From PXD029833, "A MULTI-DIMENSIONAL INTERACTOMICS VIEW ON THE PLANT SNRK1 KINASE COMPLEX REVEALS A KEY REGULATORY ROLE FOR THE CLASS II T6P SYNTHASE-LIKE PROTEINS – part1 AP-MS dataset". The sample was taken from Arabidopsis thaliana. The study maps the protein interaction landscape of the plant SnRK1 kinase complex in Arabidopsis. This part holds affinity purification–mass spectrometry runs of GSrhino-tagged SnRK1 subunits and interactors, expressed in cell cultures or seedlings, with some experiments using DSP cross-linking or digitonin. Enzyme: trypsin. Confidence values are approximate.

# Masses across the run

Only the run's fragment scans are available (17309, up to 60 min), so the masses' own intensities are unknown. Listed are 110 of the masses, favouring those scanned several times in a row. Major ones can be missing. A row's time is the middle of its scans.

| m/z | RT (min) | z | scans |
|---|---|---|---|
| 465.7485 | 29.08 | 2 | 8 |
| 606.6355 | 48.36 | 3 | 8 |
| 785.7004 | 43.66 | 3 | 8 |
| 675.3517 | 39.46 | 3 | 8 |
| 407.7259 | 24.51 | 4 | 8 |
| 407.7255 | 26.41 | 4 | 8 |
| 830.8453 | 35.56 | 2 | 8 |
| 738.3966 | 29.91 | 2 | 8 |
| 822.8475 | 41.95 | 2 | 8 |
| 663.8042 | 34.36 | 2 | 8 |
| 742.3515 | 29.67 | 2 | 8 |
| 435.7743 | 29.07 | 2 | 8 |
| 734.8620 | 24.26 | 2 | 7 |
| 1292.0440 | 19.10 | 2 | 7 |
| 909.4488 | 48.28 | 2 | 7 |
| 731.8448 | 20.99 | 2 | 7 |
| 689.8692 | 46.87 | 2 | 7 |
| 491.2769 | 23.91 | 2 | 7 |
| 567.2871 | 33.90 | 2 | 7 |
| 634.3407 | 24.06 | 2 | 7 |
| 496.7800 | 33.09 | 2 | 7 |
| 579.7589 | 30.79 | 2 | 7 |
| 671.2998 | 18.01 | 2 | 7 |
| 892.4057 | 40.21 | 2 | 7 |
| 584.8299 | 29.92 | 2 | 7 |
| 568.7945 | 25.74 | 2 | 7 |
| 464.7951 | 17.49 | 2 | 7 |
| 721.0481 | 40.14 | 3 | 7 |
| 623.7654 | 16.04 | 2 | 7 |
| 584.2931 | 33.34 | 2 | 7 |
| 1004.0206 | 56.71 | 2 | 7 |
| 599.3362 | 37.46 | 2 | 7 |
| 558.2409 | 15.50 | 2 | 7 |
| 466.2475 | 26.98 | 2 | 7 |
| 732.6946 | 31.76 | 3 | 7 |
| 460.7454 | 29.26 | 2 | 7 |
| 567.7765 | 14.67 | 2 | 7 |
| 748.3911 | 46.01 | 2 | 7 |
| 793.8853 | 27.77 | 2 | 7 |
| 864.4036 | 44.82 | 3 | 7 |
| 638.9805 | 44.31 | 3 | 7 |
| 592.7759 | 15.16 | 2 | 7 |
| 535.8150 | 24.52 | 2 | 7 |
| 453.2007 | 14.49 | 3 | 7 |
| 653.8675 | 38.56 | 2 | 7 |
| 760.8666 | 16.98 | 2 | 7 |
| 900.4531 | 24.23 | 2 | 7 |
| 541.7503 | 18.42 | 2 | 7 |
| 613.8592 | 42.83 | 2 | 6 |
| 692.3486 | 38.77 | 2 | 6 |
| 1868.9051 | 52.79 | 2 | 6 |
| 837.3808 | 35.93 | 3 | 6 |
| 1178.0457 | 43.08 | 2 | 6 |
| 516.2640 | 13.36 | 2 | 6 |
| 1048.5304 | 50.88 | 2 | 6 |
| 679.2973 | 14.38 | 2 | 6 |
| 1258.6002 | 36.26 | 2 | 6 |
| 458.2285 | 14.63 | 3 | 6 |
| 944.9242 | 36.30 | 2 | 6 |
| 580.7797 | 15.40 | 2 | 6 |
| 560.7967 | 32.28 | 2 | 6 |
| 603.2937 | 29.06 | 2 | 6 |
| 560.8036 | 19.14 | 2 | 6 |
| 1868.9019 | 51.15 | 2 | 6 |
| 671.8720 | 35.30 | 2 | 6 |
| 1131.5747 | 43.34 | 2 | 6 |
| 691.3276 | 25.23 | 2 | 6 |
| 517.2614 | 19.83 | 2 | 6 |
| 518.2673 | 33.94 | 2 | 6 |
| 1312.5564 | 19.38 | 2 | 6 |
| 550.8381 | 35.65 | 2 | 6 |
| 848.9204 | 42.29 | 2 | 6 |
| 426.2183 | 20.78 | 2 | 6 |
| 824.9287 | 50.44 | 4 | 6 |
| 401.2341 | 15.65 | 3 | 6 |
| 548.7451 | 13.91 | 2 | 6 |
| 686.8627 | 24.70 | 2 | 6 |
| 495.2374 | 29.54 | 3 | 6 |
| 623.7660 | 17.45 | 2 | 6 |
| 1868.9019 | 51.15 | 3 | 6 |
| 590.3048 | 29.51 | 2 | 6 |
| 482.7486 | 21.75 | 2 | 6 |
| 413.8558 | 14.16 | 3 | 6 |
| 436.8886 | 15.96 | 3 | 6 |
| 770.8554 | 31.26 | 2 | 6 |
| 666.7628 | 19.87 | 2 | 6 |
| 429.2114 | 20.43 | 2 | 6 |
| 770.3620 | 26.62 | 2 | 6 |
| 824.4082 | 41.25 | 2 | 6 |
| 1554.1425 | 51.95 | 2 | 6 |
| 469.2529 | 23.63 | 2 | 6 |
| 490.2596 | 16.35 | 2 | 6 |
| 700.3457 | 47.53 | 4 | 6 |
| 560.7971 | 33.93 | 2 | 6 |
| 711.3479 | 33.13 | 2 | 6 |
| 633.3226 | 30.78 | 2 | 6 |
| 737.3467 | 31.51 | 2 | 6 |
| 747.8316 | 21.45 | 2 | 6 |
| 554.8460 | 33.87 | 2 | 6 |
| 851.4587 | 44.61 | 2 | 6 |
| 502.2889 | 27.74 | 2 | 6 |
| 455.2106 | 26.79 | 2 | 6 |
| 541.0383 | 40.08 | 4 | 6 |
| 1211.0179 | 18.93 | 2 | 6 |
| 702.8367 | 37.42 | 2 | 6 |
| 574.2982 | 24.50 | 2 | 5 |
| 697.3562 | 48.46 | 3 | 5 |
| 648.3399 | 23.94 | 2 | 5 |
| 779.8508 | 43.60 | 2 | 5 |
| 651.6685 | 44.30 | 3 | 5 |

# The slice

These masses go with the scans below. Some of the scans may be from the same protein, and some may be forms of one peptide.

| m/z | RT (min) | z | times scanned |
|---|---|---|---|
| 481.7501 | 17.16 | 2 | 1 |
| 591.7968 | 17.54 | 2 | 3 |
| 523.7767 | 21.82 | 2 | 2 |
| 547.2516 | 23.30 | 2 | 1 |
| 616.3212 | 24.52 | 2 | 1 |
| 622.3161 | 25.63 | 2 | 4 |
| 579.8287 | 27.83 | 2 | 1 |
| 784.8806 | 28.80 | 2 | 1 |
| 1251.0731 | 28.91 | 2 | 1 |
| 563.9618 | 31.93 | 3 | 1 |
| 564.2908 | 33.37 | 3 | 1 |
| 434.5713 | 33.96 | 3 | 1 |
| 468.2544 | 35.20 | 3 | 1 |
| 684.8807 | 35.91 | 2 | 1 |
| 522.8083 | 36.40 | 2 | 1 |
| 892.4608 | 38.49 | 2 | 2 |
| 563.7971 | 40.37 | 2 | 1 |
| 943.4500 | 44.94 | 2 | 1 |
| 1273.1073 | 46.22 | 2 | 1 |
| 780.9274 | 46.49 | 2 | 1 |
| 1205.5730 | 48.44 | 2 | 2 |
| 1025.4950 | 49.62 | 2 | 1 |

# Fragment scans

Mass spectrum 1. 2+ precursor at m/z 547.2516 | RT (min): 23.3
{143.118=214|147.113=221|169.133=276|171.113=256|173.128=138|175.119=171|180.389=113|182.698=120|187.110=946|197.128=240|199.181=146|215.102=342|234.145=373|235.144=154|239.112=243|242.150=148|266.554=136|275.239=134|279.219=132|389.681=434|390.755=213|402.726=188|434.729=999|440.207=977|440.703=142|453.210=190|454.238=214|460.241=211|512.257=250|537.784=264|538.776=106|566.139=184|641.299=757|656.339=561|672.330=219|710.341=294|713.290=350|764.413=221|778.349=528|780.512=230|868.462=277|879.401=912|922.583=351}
Sequences that fit:
- DVTHEMFSK - 0.99
From: Vesicle-associated protein 1-2 (PVA12, Q9SHC8)
Ion assignments:
147.113 → y1+
187.110 → a2+
215.102 → b2+
234.145 → y2+
239.112 → internal TH
389.681 → y6++
440.207 → y7++
453.210 → b4+
512.257 → y4+
641.299 → y5+
713.290 → b6+
778.349 → y6+
879.401 → y7+

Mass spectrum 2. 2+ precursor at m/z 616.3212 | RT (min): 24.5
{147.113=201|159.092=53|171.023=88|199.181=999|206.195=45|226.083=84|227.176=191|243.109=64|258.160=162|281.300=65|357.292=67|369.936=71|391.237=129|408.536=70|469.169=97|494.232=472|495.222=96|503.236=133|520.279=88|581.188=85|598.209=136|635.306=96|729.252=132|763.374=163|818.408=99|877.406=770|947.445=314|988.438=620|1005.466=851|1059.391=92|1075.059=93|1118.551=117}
Sequences that fit:
- LIQNQDEMLK - 0.50
- LIQNQDEMIK - 0.50
The sequence fits with Ile and with Leu.
From: ADP,ATP carrier protein 2, mitochondrial (AAC2, P40941) (or a close relative)
Ion assignments under the best match:
147.113 → y1+
199.181 → a2+
227.176 → b2+
243.109 → internal QN
391.237 → y3+
494.232 → y8-H2O++
503.236 → y8++
520.279 → y4+
635.306 → y5+
763.374 → y6+
877.406 → y7+
988.438 → y8-NH3+
1005.466 → y8+
1118.551 → y9+

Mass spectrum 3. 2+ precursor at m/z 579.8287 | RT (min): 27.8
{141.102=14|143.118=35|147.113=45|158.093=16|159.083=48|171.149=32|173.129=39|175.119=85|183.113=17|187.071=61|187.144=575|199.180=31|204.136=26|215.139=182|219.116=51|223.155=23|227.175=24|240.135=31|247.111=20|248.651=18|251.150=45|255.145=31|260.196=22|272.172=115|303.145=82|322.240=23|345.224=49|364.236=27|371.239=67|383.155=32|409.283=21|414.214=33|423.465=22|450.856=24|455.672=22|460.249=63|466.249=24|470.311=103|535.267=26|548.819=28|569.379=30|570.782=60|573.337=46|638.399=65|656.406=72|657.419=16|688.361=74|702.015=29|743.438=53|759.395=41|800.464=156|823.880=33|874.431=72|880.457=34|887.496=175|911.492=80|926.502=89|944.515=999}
Sequences that fit:
- TLGSGSSVVVPR - 0.99
From: Ubiquitin-conjugating enzyme E2 variant 1C (UEV1C, Q9SJ44)
Ion assignments:
158.093 → y1-NH3+
175.119 → y1+
187.144 → a2+
215.139 → b2+
255.145 → y2-NH3+
272.172 → y2+
371.239 → y3+
470.311 → y4+
569.379 → y5+
638.399 → y6-H2O+
656.406 → y6+
743.438 → y7+
800.464 → y8+
887.496 → b10+
926.502 → y10-H2O+
944.515 → y10+

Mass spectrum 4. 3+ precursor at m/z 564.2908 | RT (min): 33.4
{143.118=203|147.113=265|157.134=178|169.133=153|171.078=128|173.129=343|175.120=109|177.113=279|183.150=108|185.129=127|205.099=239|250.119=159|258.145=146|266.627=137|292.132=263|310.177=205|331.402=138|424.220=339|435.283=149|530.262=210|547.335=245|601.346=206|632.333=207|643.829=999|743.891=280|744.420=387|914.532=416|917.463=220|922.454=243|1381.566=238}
Sequences that fit:
- FGSIGVAHN(deam)GNLVNYK - 0.75
- FGSIGVAHNGN(deam)LVNYK - 0.15
Same sequence; the site is what is uncertain.
From: Amidophosphoribosyltransferase 1, chloroplastic (ASE1, Q9SI61)
Ion assignments under the best match:
147.113 → y1+
205.099 → b2+
258.145 → internal GSI
292.132 → b3+
310.177 → y2+
424.220 → y3+
530.262 → y9++
632.333 → b7+
643.829 → y12++
743.891 → y14++
922.454 → y8+

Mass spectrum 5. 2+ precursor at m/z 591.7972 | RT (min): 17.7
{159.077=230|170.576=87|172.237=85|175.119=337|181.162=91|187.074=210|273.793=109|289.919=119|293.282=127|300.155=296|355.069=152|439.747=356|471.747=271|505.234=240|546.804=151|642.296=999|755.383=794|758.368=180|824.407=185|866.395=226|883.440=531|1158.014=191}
Sequences that fit:
- DAIQLHNTDR - 0.99
From: ACHT2 (AXX17_At4g34050, A0A178USJ2)
Ion assignments:
159.077 → a2+
175.119 → y1+
187.074 → b2+
300.155 → b3+
505.234 → y4+
642.296 → y5+
755.383 → y6+
883.440 → y7+

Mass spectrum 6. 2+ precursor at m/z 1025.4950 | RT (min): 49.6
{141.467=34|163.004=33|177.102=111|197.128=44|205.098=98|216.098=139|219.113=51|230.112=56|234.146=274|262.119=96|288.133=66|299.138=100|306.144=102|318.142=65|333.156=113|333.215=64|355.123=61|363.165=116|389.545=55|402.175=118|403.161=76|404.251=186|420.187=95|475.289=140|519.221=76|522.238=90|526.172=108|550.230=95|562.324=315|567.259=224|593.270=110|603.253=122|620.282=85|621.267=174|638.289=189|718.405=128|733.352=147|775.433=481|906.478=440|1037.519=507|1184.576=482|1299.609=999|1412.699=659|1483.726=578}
Sequences that fit:
- GFTNFAIDFMMGGVSAAVSK - 0.99
From: ADP,ATP carrier protein 2, mitochondrial (AAC2, P40941)
Ion assignments:
177.102 → a2+
205.098 → b2+
216.098 → internal TN
219.113 → internal FA
230.112 → internal SAA
234.146 → y2+
262.119 → internal NF
288.133 → b3-H2O+
306.144 → b3+
333.156 → internal NFA
333.215 → y3+
363.165 → internal FTN
402.175 → b4-H2O+
403.161 → b4-NH3+
404.251 → y4+
420.187 → b4+
475.289 → y5+
550.230 → b5-NH3+
562.324 → y6+
567.259 → b5+
620.282 → b6-H2O+
621.267 → b6-NH3+
638.289 → b6+
718.405 → y8+
733.352 → b7-H2O+
775.433 → y9+
906.478 → y10+
1037.519 → y11+
1184.576 → y12+
1299.609 → y13+
1412.699 → y14+
1483.726 → y15+

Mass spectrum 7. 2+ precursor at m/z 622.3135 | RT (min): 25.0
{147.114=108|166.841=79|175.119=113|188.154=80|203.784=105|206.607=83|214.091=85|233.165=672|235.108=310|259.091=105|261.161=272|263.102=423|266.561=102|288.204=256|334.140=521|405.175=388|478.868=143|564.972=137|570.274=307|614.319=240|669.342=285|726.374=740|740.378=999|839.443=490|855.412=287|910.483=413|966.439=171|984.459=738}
Sequences that fit:
- DFAAVAVGSNHR - 0.99
From: Replication factor C subunit 4 (RFC4, Q93ZX1)
Ion assignments:
175.119 → y1+
235.108 → a2+
263.102 → b2+
334.140 → b3+
405.175 → b4+
570.274 → y5+
669.342 → y6+
740.378 → y7+
839.443 → y8+
910.483 → y9+

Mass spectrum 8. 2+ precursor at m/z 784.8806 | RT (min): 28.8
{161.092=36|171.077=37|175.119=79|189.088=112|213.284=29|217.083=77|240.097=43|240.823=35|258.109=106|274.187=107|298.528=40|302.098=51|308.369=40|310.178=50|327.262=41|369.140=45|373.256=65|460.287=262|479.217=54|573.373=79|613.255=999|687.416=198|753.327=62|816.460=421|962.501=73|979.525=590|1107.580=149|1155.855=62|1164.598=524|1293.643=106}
Sequences that fit:
- TSSEGQYENISVVR - 0.99
From: tRNA (guanine-N(7)-)-methyltransferase (At5g24840, Q8GXB7)
Ion assignments:
161.092 → a2+
171.077 → b2-H2O+
175.119 → y1+
189.088 → b2+
217.083 → internal SE
258.109 → b3-H2O+
274.187 → y2+
373.256 → y3+
460.287 → y4+
573.373 → y5+
687.416 → y6+
816.460 → y7+
962.501 → y8-NH3+
979.525 → y8+
1107.580 → y9+
1164.598 → y10+
1293.643 → y11+

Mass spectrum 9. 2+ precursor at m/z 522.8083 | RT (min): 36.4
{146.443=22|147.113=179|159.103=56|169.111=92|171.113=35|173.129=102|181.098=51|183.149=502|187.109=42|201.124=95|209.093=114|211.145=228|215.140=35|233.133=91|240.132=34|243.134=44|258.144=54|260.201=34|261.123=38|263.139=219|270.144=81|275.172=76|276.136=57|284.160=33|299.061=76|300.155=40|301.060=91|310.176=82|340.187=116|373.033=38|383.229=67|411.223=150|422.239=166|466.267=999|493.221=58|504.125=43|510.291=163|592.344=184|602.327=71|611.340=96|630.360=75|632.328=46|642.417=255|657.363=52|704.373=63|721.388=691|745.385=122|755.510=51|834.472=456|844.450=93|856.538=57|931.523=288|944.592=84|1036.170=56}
Sequences that fit:
- IPIEAVFQK - 0.99
From: Large ribosomal subunit protein uL3z (ARP1, P17094)
Ion assignments:
147.113 → y1+
171.113 → internal AV
183.149 → a2+
211.145 → b2+
215.140 → internal IE-CO
243.134 → internal IE
258.144 → y2-NH3+
275.172 → y2+
276.136 → internal FQ
300.155 → internal EAV
340.187 → internal PIE
411.223 → internal PIEA
422.239 → y3+
466.267 → y8++
510.291 → internal PIEAV
592.344 → y5+
657.363 → internal PIEAVF
721.388 → y6+
834.472 → y7+
931.523 → y8+

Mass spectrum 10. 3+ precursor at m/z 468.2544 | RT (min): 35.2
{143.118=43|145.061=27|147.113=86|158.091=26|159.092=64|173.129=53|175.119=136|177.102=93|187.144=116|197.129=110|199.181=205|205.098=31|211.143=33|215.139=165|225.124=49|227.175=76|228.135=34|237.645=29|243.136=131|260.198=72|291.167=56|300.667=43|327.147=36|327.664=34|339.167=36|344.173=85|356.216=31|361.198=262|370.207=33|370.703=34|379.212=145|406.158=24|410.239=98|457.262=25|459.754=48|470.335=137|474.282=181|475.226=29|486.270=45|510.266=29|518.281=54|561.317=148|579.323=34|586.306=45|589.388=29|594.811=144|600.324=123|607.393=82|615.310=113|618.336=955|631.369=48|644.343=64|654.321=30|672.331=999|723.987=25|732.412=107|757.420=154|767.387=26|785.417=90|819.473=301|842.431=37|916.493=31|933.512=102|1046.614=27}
Sequences that fit:
- TIRDEGIGSLWR - 0.99
From: ADP,ATP carrier protein 2, mitochondrial (AAC2, P40941)
Ion assignments:
145.061 → internal GS
158.091 → y1-NH3+
159.092 → Imm-W
175.119 → y1+
187.144 → a2+
197.129 → b2-H2O+
215.139 → b2+
228.135 → internal GIG
237.645 → y3++
300.667 → y5-H2O++
327.664 → b6-H2O++
344.173 → y2-NH3+
361.198 → y2+
474.282 → y3+
486.270 → b4+
561.317 → y4+
594.811 → y10++
600.324 → y5-H2O+
615.310 → b5+
618.336 → y5+
654.321 → b6-H2O+
672.331 → b6+
757.420 → a7+
785.417 → b7+
842.431 → b8+

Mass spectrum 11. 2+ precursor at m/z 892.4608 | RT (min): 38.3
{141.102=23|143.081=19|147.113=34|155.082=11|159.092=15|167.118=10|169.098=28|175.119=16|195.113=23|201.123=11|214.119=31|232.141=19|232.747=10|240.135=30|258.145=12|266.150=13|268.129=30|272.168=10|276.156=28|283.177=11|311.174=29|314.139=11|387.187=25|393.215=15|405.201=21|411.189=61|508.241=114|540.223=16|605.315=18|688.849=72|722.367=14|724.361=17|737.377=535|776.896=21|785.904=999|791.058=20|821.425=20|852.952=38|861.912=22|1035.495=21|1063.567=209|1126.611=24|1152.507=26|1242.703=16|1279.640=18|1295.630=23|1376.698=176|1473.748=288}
Sequences that fit:
- AAAPPPTDPFTLTVEEK - 0.99
From: Coatomer subunit delta (At5g05010, Q93Y22)
Ion assignments:
141.102 → internal AP-CO
143.081 → b2+
147.113 → y1+
167.118 → internal PP-CO
169.098 → internal AP
195.113 → internal PP
201.123 → internal TV
214.119 → b3+
240.135 → internal AAP
258.145 → y2-H2O+
266.150 → internal APP
276.156 → y2+
283.177 → a4+
311.174 → b4+
387.187 → y3-H2O+
393.215 → internal PPPT
405.201 → y3+
411.189 → internal PPTD
508.241 → internal PPPTD
605.315 → y5+
688.849 → y12++
737.377 → y13++
776.896 → y14-H2O++
785.904 → y14++
821.425 → y15++
1063.567 → y9+
1279.640 → y11+
1376.698 → y12+
1473.748 → y13+

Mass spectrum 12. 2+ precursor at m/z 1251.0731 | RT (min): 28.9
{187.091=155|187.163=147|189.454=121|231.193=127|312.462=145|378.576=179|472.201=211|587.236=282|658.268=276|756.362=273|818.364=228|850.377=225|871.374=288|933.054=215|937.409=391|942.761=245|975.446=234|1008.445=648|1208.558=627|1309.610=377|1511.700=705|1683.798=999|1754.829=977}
Sequences that fit:
- SETTADAAAATTTTTVASGSSDEDLK - 0.90
From: SKP1-like protein 1B (SKP1B, Q9FHW7)
Ion assignments:
472.201 → b5-H2O+
587.236 → b6-H2O+
658.268 → b7-H2O+
756.362 → y15++
818.364 → b9+
850.377 → y8+
871.374 → b10-H2O+
937.409 → y9+
1008.445 → y10+
1208.558 → y12+
1309.610 → y13+
1511.700 → y15+
1683.798 → y17+
1754.829 → y18+

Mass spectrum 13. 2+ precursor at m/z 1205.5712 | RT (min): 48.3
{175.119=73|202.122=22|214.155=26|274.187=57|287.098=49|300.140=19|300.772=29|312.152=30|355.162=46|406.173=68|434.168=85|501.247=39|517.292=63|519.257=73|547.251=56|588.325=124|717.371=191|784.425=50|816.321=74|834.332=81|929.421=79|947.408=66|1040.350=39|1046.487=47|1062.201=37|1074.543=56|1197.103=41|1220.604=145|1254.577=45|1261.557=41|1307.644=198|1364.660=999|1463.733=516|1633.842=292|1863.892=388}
Sequences that fit:
- GGGDFIDDGLVGSFENIEAGWVR - 0.99
From: Amidophosphoribosyltransferase 1, chloroplastic (ASE1, Q9SI61)
Ion assignments:
175.119 → y1+
274.187 → y2+
287.098 → b4+
406.173 → a5+
434.168 → b5+
517.292 → y4+
519.257 → a6+
547.251 → b6+
588.325 → y5+
717.371 → y6+
816.321 → b9-H2O+
834.332 → b9+
947.408 → b10+
1046.487 → b11+
1220.604 → y10+
1307.644 → y11+
1364.660 → y12+
1463.733 → y13+
1633.842 → y15+
1863.892 → y17+

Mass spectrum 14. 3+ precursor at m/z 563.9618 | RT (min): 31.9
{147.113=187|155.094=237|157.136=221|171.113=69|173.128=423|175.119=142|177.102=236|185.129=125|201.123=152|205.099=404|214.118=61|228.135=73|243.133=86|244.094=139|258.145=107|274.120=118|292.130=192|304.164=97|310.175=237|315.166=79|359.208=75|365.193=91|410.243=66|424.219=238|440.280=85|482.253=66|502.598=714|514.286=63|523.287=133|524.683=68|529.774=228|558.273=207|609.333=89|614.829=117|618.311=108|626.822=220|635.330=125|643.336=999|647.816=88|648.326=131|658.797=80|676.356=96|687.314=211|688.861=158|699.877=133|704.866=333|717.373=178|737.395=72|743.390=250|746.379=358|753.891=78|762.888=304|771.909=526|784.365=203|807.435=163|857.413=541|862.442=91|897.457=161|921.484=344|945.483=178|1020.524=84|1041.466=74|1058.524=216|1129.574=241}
Sequences that fit:
- FGSIGVAHNGNLVNYK - 0.99
From: Amidophosphoribosyltransferase 1, chloroplastic (ASE1, Q9SI61)
Ion assignments:
147.113 → y1+
171.113 → internal IG
173.128 → internal SI-CO
177.102 → a2+
201.123 → internal SI
205.099 → b2+
214.118 → internal VN
228.135 → internal NL
258.145 → internal GSI
274.120 → b3-H2O+
292.130 → b3+
310.175 → y2+
315.166 → internal GSIG
365.193 → internal GVAH
424.219 → y3+
523.287 → y4+
529.774 → y9++
614.829 → y11++
643.336 → y12++
699.877 → y13++
743.390 → y14++
771.909 → y15++
807.435 → y7+
921.484 → y8+
1058.524 → y9+
1129.574 → y10+

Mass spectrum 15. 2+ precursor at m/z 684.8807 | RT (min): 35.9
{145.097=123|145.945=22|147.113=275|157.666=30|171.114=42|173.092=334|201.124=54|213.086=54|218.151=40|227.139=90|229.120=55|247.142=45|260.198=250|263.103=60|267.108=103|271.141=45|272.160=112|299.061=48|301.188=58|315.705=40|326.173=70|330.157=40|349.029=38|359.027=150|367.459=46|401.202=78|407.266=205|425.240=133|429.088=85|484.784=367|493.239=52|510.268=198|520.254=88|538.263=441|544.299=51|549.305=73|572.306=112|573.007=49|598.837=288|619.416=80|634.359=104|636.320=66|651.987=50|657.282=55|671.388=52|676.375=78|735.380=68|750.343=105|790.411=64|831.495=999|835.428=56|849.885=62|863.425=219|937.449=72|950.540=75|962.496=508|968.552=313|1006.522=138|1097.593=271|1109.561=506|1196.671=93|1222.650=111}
Sequences that fit:
- TAVEHPDIVFLK - 0.99
From: ACHT2 (AXX17_At4g34050, A0A178USJ2)
Ion assignments:
145.097 → a2+
147.113 → y1+
171.114 → internal AV
173.092 → b2+
201.124 → internal VE-CO
213.086 → internal PD
229.120 → internal VE
260.198 → y2+
267.108 → internal EH
272.160 → b3+
326.173 → internal PDI
401.202 → b4+
407.266 → y3+
425.240 → internal PDIV
484.784 → y8++
510.268 → a5+
520.254 → b5-H2O+
538.263 → b5+
549.305 → y9++
572.306 → internal PDIVF
598.837 → y10++
619.416 → y5+
634.359 → y11++
676.375 → p-NH3++
750.343 → b7+
831.495 → y7+
835.428 → a8+
863.425 → b8+
950.540 → y8-H2O+
962.496 → b9+
968.552 → y8+
1097.593 → y9+
1109.561 → b10+
1196.671 → y10+
1222.650 → b11+

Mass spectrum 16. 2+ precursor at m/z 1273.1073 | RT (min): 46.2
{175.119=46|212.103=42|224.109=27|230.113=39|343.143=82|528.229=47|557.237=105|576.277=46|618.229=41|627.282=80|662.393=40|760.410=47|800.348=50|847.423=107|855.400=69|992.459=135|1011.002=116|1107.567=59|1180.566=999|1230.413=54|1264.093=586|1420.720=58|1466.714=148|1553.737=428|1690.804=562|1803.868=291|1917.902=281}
Sequences that fit:
- NAPNMVDIHSTEEFLSALSGAGER - 0.90
From: ACHT2 (AXX17_At4g34050, A0A178USJ2)
Ion assignments:
175.119 → y1+
212.103 → internal PN
343.143 → internal PNM
528.229 → b5+
557.237 → internal PNMVD
576.277 → y6+
627.282 → b6+
847.423 → y9+
855.400 → b8+
992.459 → b9+
1107.567 → y11+
1180.566 → y22++
1264.093 → p-H2O++
1466.714 → y14+
1553.737 → y15+
1690.804 → y16+
1803.868 → y17+

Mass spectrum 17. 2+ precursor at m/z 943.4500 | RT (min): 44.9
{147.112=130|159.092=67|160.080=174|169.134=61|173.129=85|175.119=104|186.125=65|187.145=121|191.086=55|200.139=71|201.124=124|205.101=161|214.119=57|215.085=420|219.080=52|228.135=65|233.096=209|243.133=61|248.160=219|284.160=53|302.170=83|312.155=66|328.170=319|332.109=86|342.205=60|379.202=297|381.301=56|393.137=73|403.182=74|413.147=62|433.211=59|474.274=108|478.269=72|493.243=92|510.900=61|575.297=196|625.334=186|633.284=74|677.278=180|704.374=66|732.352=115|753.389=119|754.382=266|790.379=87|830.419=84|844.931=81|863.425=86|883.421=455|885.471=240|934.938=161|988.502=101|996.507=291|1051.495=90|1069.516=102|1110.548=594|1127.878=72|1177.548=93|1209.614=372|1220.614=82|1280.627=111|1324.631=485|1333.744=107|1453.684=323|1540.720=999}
Sequences that fit:
- MTLSEDVNLEEFVMTK - 0.99
From: 26S proteasome regulatory subunit 4 homolog A (RPT2A, Q9SZD4)
Ion assignments:
147.112 → y1+
173.129 → internal LS-CO
186.125 → internal VN-CO
200.139 → internal NL-CO
201.124 → internal LS
205.101 → a2+
214.119 → internal VN
215.085 → b2-H2O+
228.135 → internal NL
233.096 → b2+
243.133 → internal LE
248.160 → y2+
284.160 → internal TLS-H2O
302.170 → internal TLS
328.170 → b3-H2O+
332.109 → internal SED
379.202 → y3+
433.211 → b4+
478.269 → y4+
625.334 → y5+
677.278 → b6+
754.382 → y6+
883.421 → y7+
934.938 → p-NH3++
996.507 → y8+
1110.548 → y9+
1209.614 → y10+
1324.631 → y11+
1453.684 → y12+
1540.720 → y13+

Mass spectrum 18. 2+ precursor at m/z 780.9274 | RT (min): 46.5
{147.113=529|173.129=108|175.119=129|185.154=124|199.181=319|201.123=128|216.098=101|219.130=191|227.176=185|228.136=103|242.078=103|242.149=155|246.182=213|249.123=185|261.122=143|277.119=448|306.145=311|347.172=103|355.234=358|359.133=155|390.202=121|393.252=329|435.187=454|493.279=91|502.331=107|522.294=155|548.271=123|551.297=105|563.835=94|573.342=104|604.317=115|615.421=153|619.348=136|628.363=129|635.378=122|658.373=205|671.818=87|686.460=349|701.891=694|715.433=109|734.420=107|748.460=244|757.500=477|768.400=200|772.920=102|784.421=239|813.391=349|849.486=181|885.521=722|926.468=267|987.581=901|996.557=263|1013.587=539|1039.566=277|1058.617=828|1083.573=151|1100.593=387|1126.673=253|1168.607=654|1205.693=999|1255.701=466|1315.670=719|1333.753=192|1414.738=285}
Sequences that fit:
- SAFELQHLLEFVK - 0.99
From: Protein disulfide-isomerase 2-3 (PDIL2-3, O48773)
Ion assignments:
147.113 → y1+
199.181 → internal LL-CO
227.176 → internal LL
242.149 → internal LQ
246.182 → y2+
249.123 → internal FE-CO
277.119 → internal FE
306.145 → b3+
390.202 → internal FEL
393.252 → y3+
435.187 → b4+
493.279 → internal HLLE
522.294 → y4+
548.271 → b5+
563.835 → y9++
619.348 → y10-H2O++
628.363 → y10++
635.378 → y5+
701.891 → y11++
748.460 → y6+
813.391 → b7+
885.521 → y7+
926.468 → b8+
996.557 → y8-NH3+
1013.587 → y8+
1039.566 → b9+
1126.673 → y9+
1168.607 → b10+
1255.701 → y10+
1315.670 → b11+
1414.738 → b12+

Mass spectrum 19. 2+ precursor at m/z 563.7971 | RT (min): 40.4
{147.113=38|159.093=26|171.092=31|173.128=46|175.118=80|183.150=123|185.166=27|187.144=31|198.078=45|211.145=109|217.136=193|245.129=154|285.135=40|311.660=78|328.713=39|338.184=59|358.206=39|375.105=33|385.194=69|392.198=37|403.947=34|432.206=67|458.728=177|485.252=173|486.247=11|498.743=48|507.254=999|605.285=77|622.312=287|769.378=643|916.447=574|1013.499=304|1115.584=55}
Sequences that fit:
- LPFFHFYR - 0.99
From: ACHT2 (AXX17_At4g34050, A0A178USJ2)
Ion assignments:
175.118 → y1+
183.150 → a2+
211.145 → b2+
217.136 → internal PF-CO
245.129 → internal PF
285.135 → internal FH
311.660 → y4++
338.184 → y2+
385.194 → y5++
392.198 → internal PFF
432.206 → internal FFH
458.728 → y6++
485.252 → y3+
498.743 → y7-NH3++
507.254 → y7++
605.285 → y4-NH3+
622.312 → y4+
769.378 → y5+
916.447 → y6+
1013.499 → y7+

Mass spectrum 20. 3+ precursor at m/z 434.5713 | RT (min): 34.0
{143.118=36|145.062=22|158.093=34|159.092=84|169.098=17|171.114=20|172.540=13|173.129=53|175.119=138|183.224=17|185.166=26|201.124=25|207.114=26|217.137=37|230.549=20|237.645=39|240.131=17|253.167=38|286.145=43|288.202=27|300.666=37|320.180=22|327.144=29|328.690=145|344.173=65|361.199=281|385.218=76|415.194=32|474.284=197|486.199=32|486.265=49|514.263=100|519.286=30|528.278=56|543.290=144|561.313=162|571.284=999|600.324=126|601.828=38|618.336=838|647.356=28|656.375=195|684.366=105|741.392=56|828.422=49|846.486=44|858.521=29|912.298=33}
Compared with scan 10, the neutral mass is about 101.05 Da lighter. Recurring here: that scan's y1+, y2+, y3+, y3++, y4+ and y5+. Moved by the same mass: scan 10's b4+ to 385.218 (b3+ here), b5+ to 514.263 (b4+ here), b6+ to 571.284 (b5+ here), b7+ to 684.366 (b6+ here), b8+ to 741.392 (b7+ here).
Sequences that fit:
- IRDEGIGSLWR - 0.99
From: ADP,ATP carrier protein 2, mitochondrial (AAC2, P40941)
Ion assignments:
143.118 → internal GI-CO
145.062 → internal GS
158.093 → y1-NH3+
159.092 → Imm-W
171.114 → internal GI
173.129 → internal SL-CO
175.119 → y1+
201.124 → internal SL
237.645 → y3++
253.167 → b2-NH3+
286.145 → b5++
300.666 → y5-H2O++
344.173 → y2-NH3+
361.199 → y2+
385.218 → b3+
474.284 → y3+
486.265 → a4+
514.263 → b4+
543.290 → a5+
561.313 → y4+
571.284 → b5+
600.324 → y5-H2O+
618.336 → y5+
656.375 → a6+
684.366 → b6+
741.392 → b7+
828.422 → b8+

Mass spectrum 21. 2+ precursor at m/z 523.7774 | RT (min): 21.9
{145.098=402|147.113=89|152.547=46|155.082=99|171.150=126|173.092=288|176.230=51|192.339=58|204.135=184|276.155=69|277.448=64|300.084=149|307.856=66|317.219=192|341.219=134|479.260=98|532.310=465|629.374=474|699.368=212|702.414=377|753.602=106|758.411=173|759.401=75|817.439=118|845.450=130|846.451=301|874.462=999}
Sequences that fit:
- ATGDGLSQLGK - 0.99
From: Eukaryotic translation initiation factor 3 subunit G (Q9C5Y9)
Ion assignments:
145.098 → a2+
147.113 → y1+
155.082 → b2-H2O+
173.092 → b2+
204.135 → y2+
317.219 → y3+
479.260 → y10-H2O++
532.310 → y5+
702.414 → y7+
817.439 → y8+
874.462 → y9+

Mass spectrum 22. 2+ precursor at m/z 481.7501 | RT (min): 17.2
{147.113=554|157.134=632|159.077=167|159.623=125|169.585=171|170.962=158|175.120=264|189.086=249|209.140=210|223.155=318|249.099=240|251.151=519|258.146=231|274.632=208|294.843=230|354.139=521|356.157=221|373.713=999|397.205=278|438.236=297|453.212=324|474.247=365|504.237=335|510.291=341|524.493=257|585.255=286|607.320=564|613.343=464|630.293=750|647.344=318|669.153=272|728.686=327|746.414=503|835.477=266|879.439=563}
Sequences that fit:
- SEHVLSYK - 0.98
From: hypothetical protein (AT9943_LOCUS23186, A0A7G2FN03)
Ion assignments:
147.113 → y1+
189.086 → a2+
354.139 → b3+
373.713 → y6++
397.205 → y3+
438.236 → y7++
453.212 → b4+
510.291 → y4+
746.414 → y6+

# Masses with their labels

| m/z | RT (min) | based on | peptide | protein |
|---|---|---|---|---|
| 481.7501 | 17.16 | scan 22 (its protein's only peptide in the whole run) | SEHVLSYK | hypothetical protein (A0A7G2FN03) (rests on one peptide) |
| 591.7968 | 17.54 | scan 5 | DAIQLHNTDR | ACHT2 (A0A178USJ2) |
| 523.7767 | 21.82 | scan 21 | ATGDGLSQLGK | Eukaryotic translation initiation factor 3 subunit G (Q9C5Y9) |
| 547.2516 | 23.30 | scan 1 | DVTHEMFSK | PVA12 |
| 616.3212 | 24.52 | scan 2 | LIQNQDEMLK (I or L uncertain) | AAC2 (or a close relative) |
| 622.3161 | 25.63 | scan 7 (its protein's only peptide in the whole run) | DFAAVAVGSNHR | RFC4 (rests on one peptide) |
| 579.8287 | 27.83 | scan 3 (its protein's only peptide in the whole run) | TLGSGSSVVVPR | UEV1C (rests on one peptide) |
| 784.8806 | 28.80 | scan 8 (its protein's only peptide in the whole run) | TSSEGQYENISVVR | At5g24840 (rests on one peptide) |
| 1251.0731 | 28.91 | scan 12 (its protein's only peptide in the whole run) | SETTADAAAATTTTTVASGSSDEDLK | SKP1B (rests on one peptide) |
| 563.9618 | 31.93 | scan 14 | FGSIGVAHNGNLVNYK | ASE1 |
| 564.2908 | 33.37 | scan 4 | FGSIGVAHN(deam)GNLVNYK (site uncertain) | ASE1 |
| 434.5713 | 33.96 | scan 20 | IRDEGIGSLWR | AAC2 |
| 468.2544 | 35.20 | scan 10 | TIRDEGIGSLWR | AAC2 |
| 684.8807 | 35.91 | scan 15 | TAVEHPDIVFLK | ACHT2 (A0A178USJ2) |
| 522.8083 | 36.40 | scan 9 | IPIEAVFQK | ARP1 |
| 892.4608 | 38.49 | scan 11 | AAAPPPTDPFTLTVEEK | At5g05010 |
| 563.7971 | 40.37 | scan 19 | LPFFHFYR | ACHT2 (A0A178USJ2) |
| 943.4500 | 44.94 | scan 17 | MTLSEDVNLEEFVMTK | RPT2A |
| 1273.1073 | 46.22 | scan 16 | NAPNMVDIHSTEEFLSALSGAGER | ACHT2 (A0A178USJ2) |
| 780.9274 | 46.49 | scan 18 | SAFELQHLLEFVK | PDIL2-3 |
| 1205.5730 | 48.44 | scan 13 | GGGDFIDDGLVGSFENIEAGWVR | ASE1 |
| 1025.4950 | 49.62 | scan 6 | GFTNFAIDFMMGGVSAAVSK | AAC2 |

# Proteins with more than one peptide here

- Scans 2, 6, 10 and 20: 4 peptides of ADP,ATP carrier protein 2, mitochondrial (AAC2, P40941). These scans cover residues 80-99, 111-120 and 138-149 of its 385 residues. 1 of the peptides could also come from a close relative.
- Scans 4, 13 and 14: 2 peptides of Amidophosphoribosyltransferase 1, chloroplastic (ASE1, Q9SI61). These scans cover residues 184-199 and 544-566 of its 566 residues.
- Scans 5, 15, 16 and 19: 4 peptides of ACHT2 (AXX17_At4g34050, A0A178USJ2). These scans cover residues 101-124, 148-159, 177-184 and 205-214 of its 235 residues.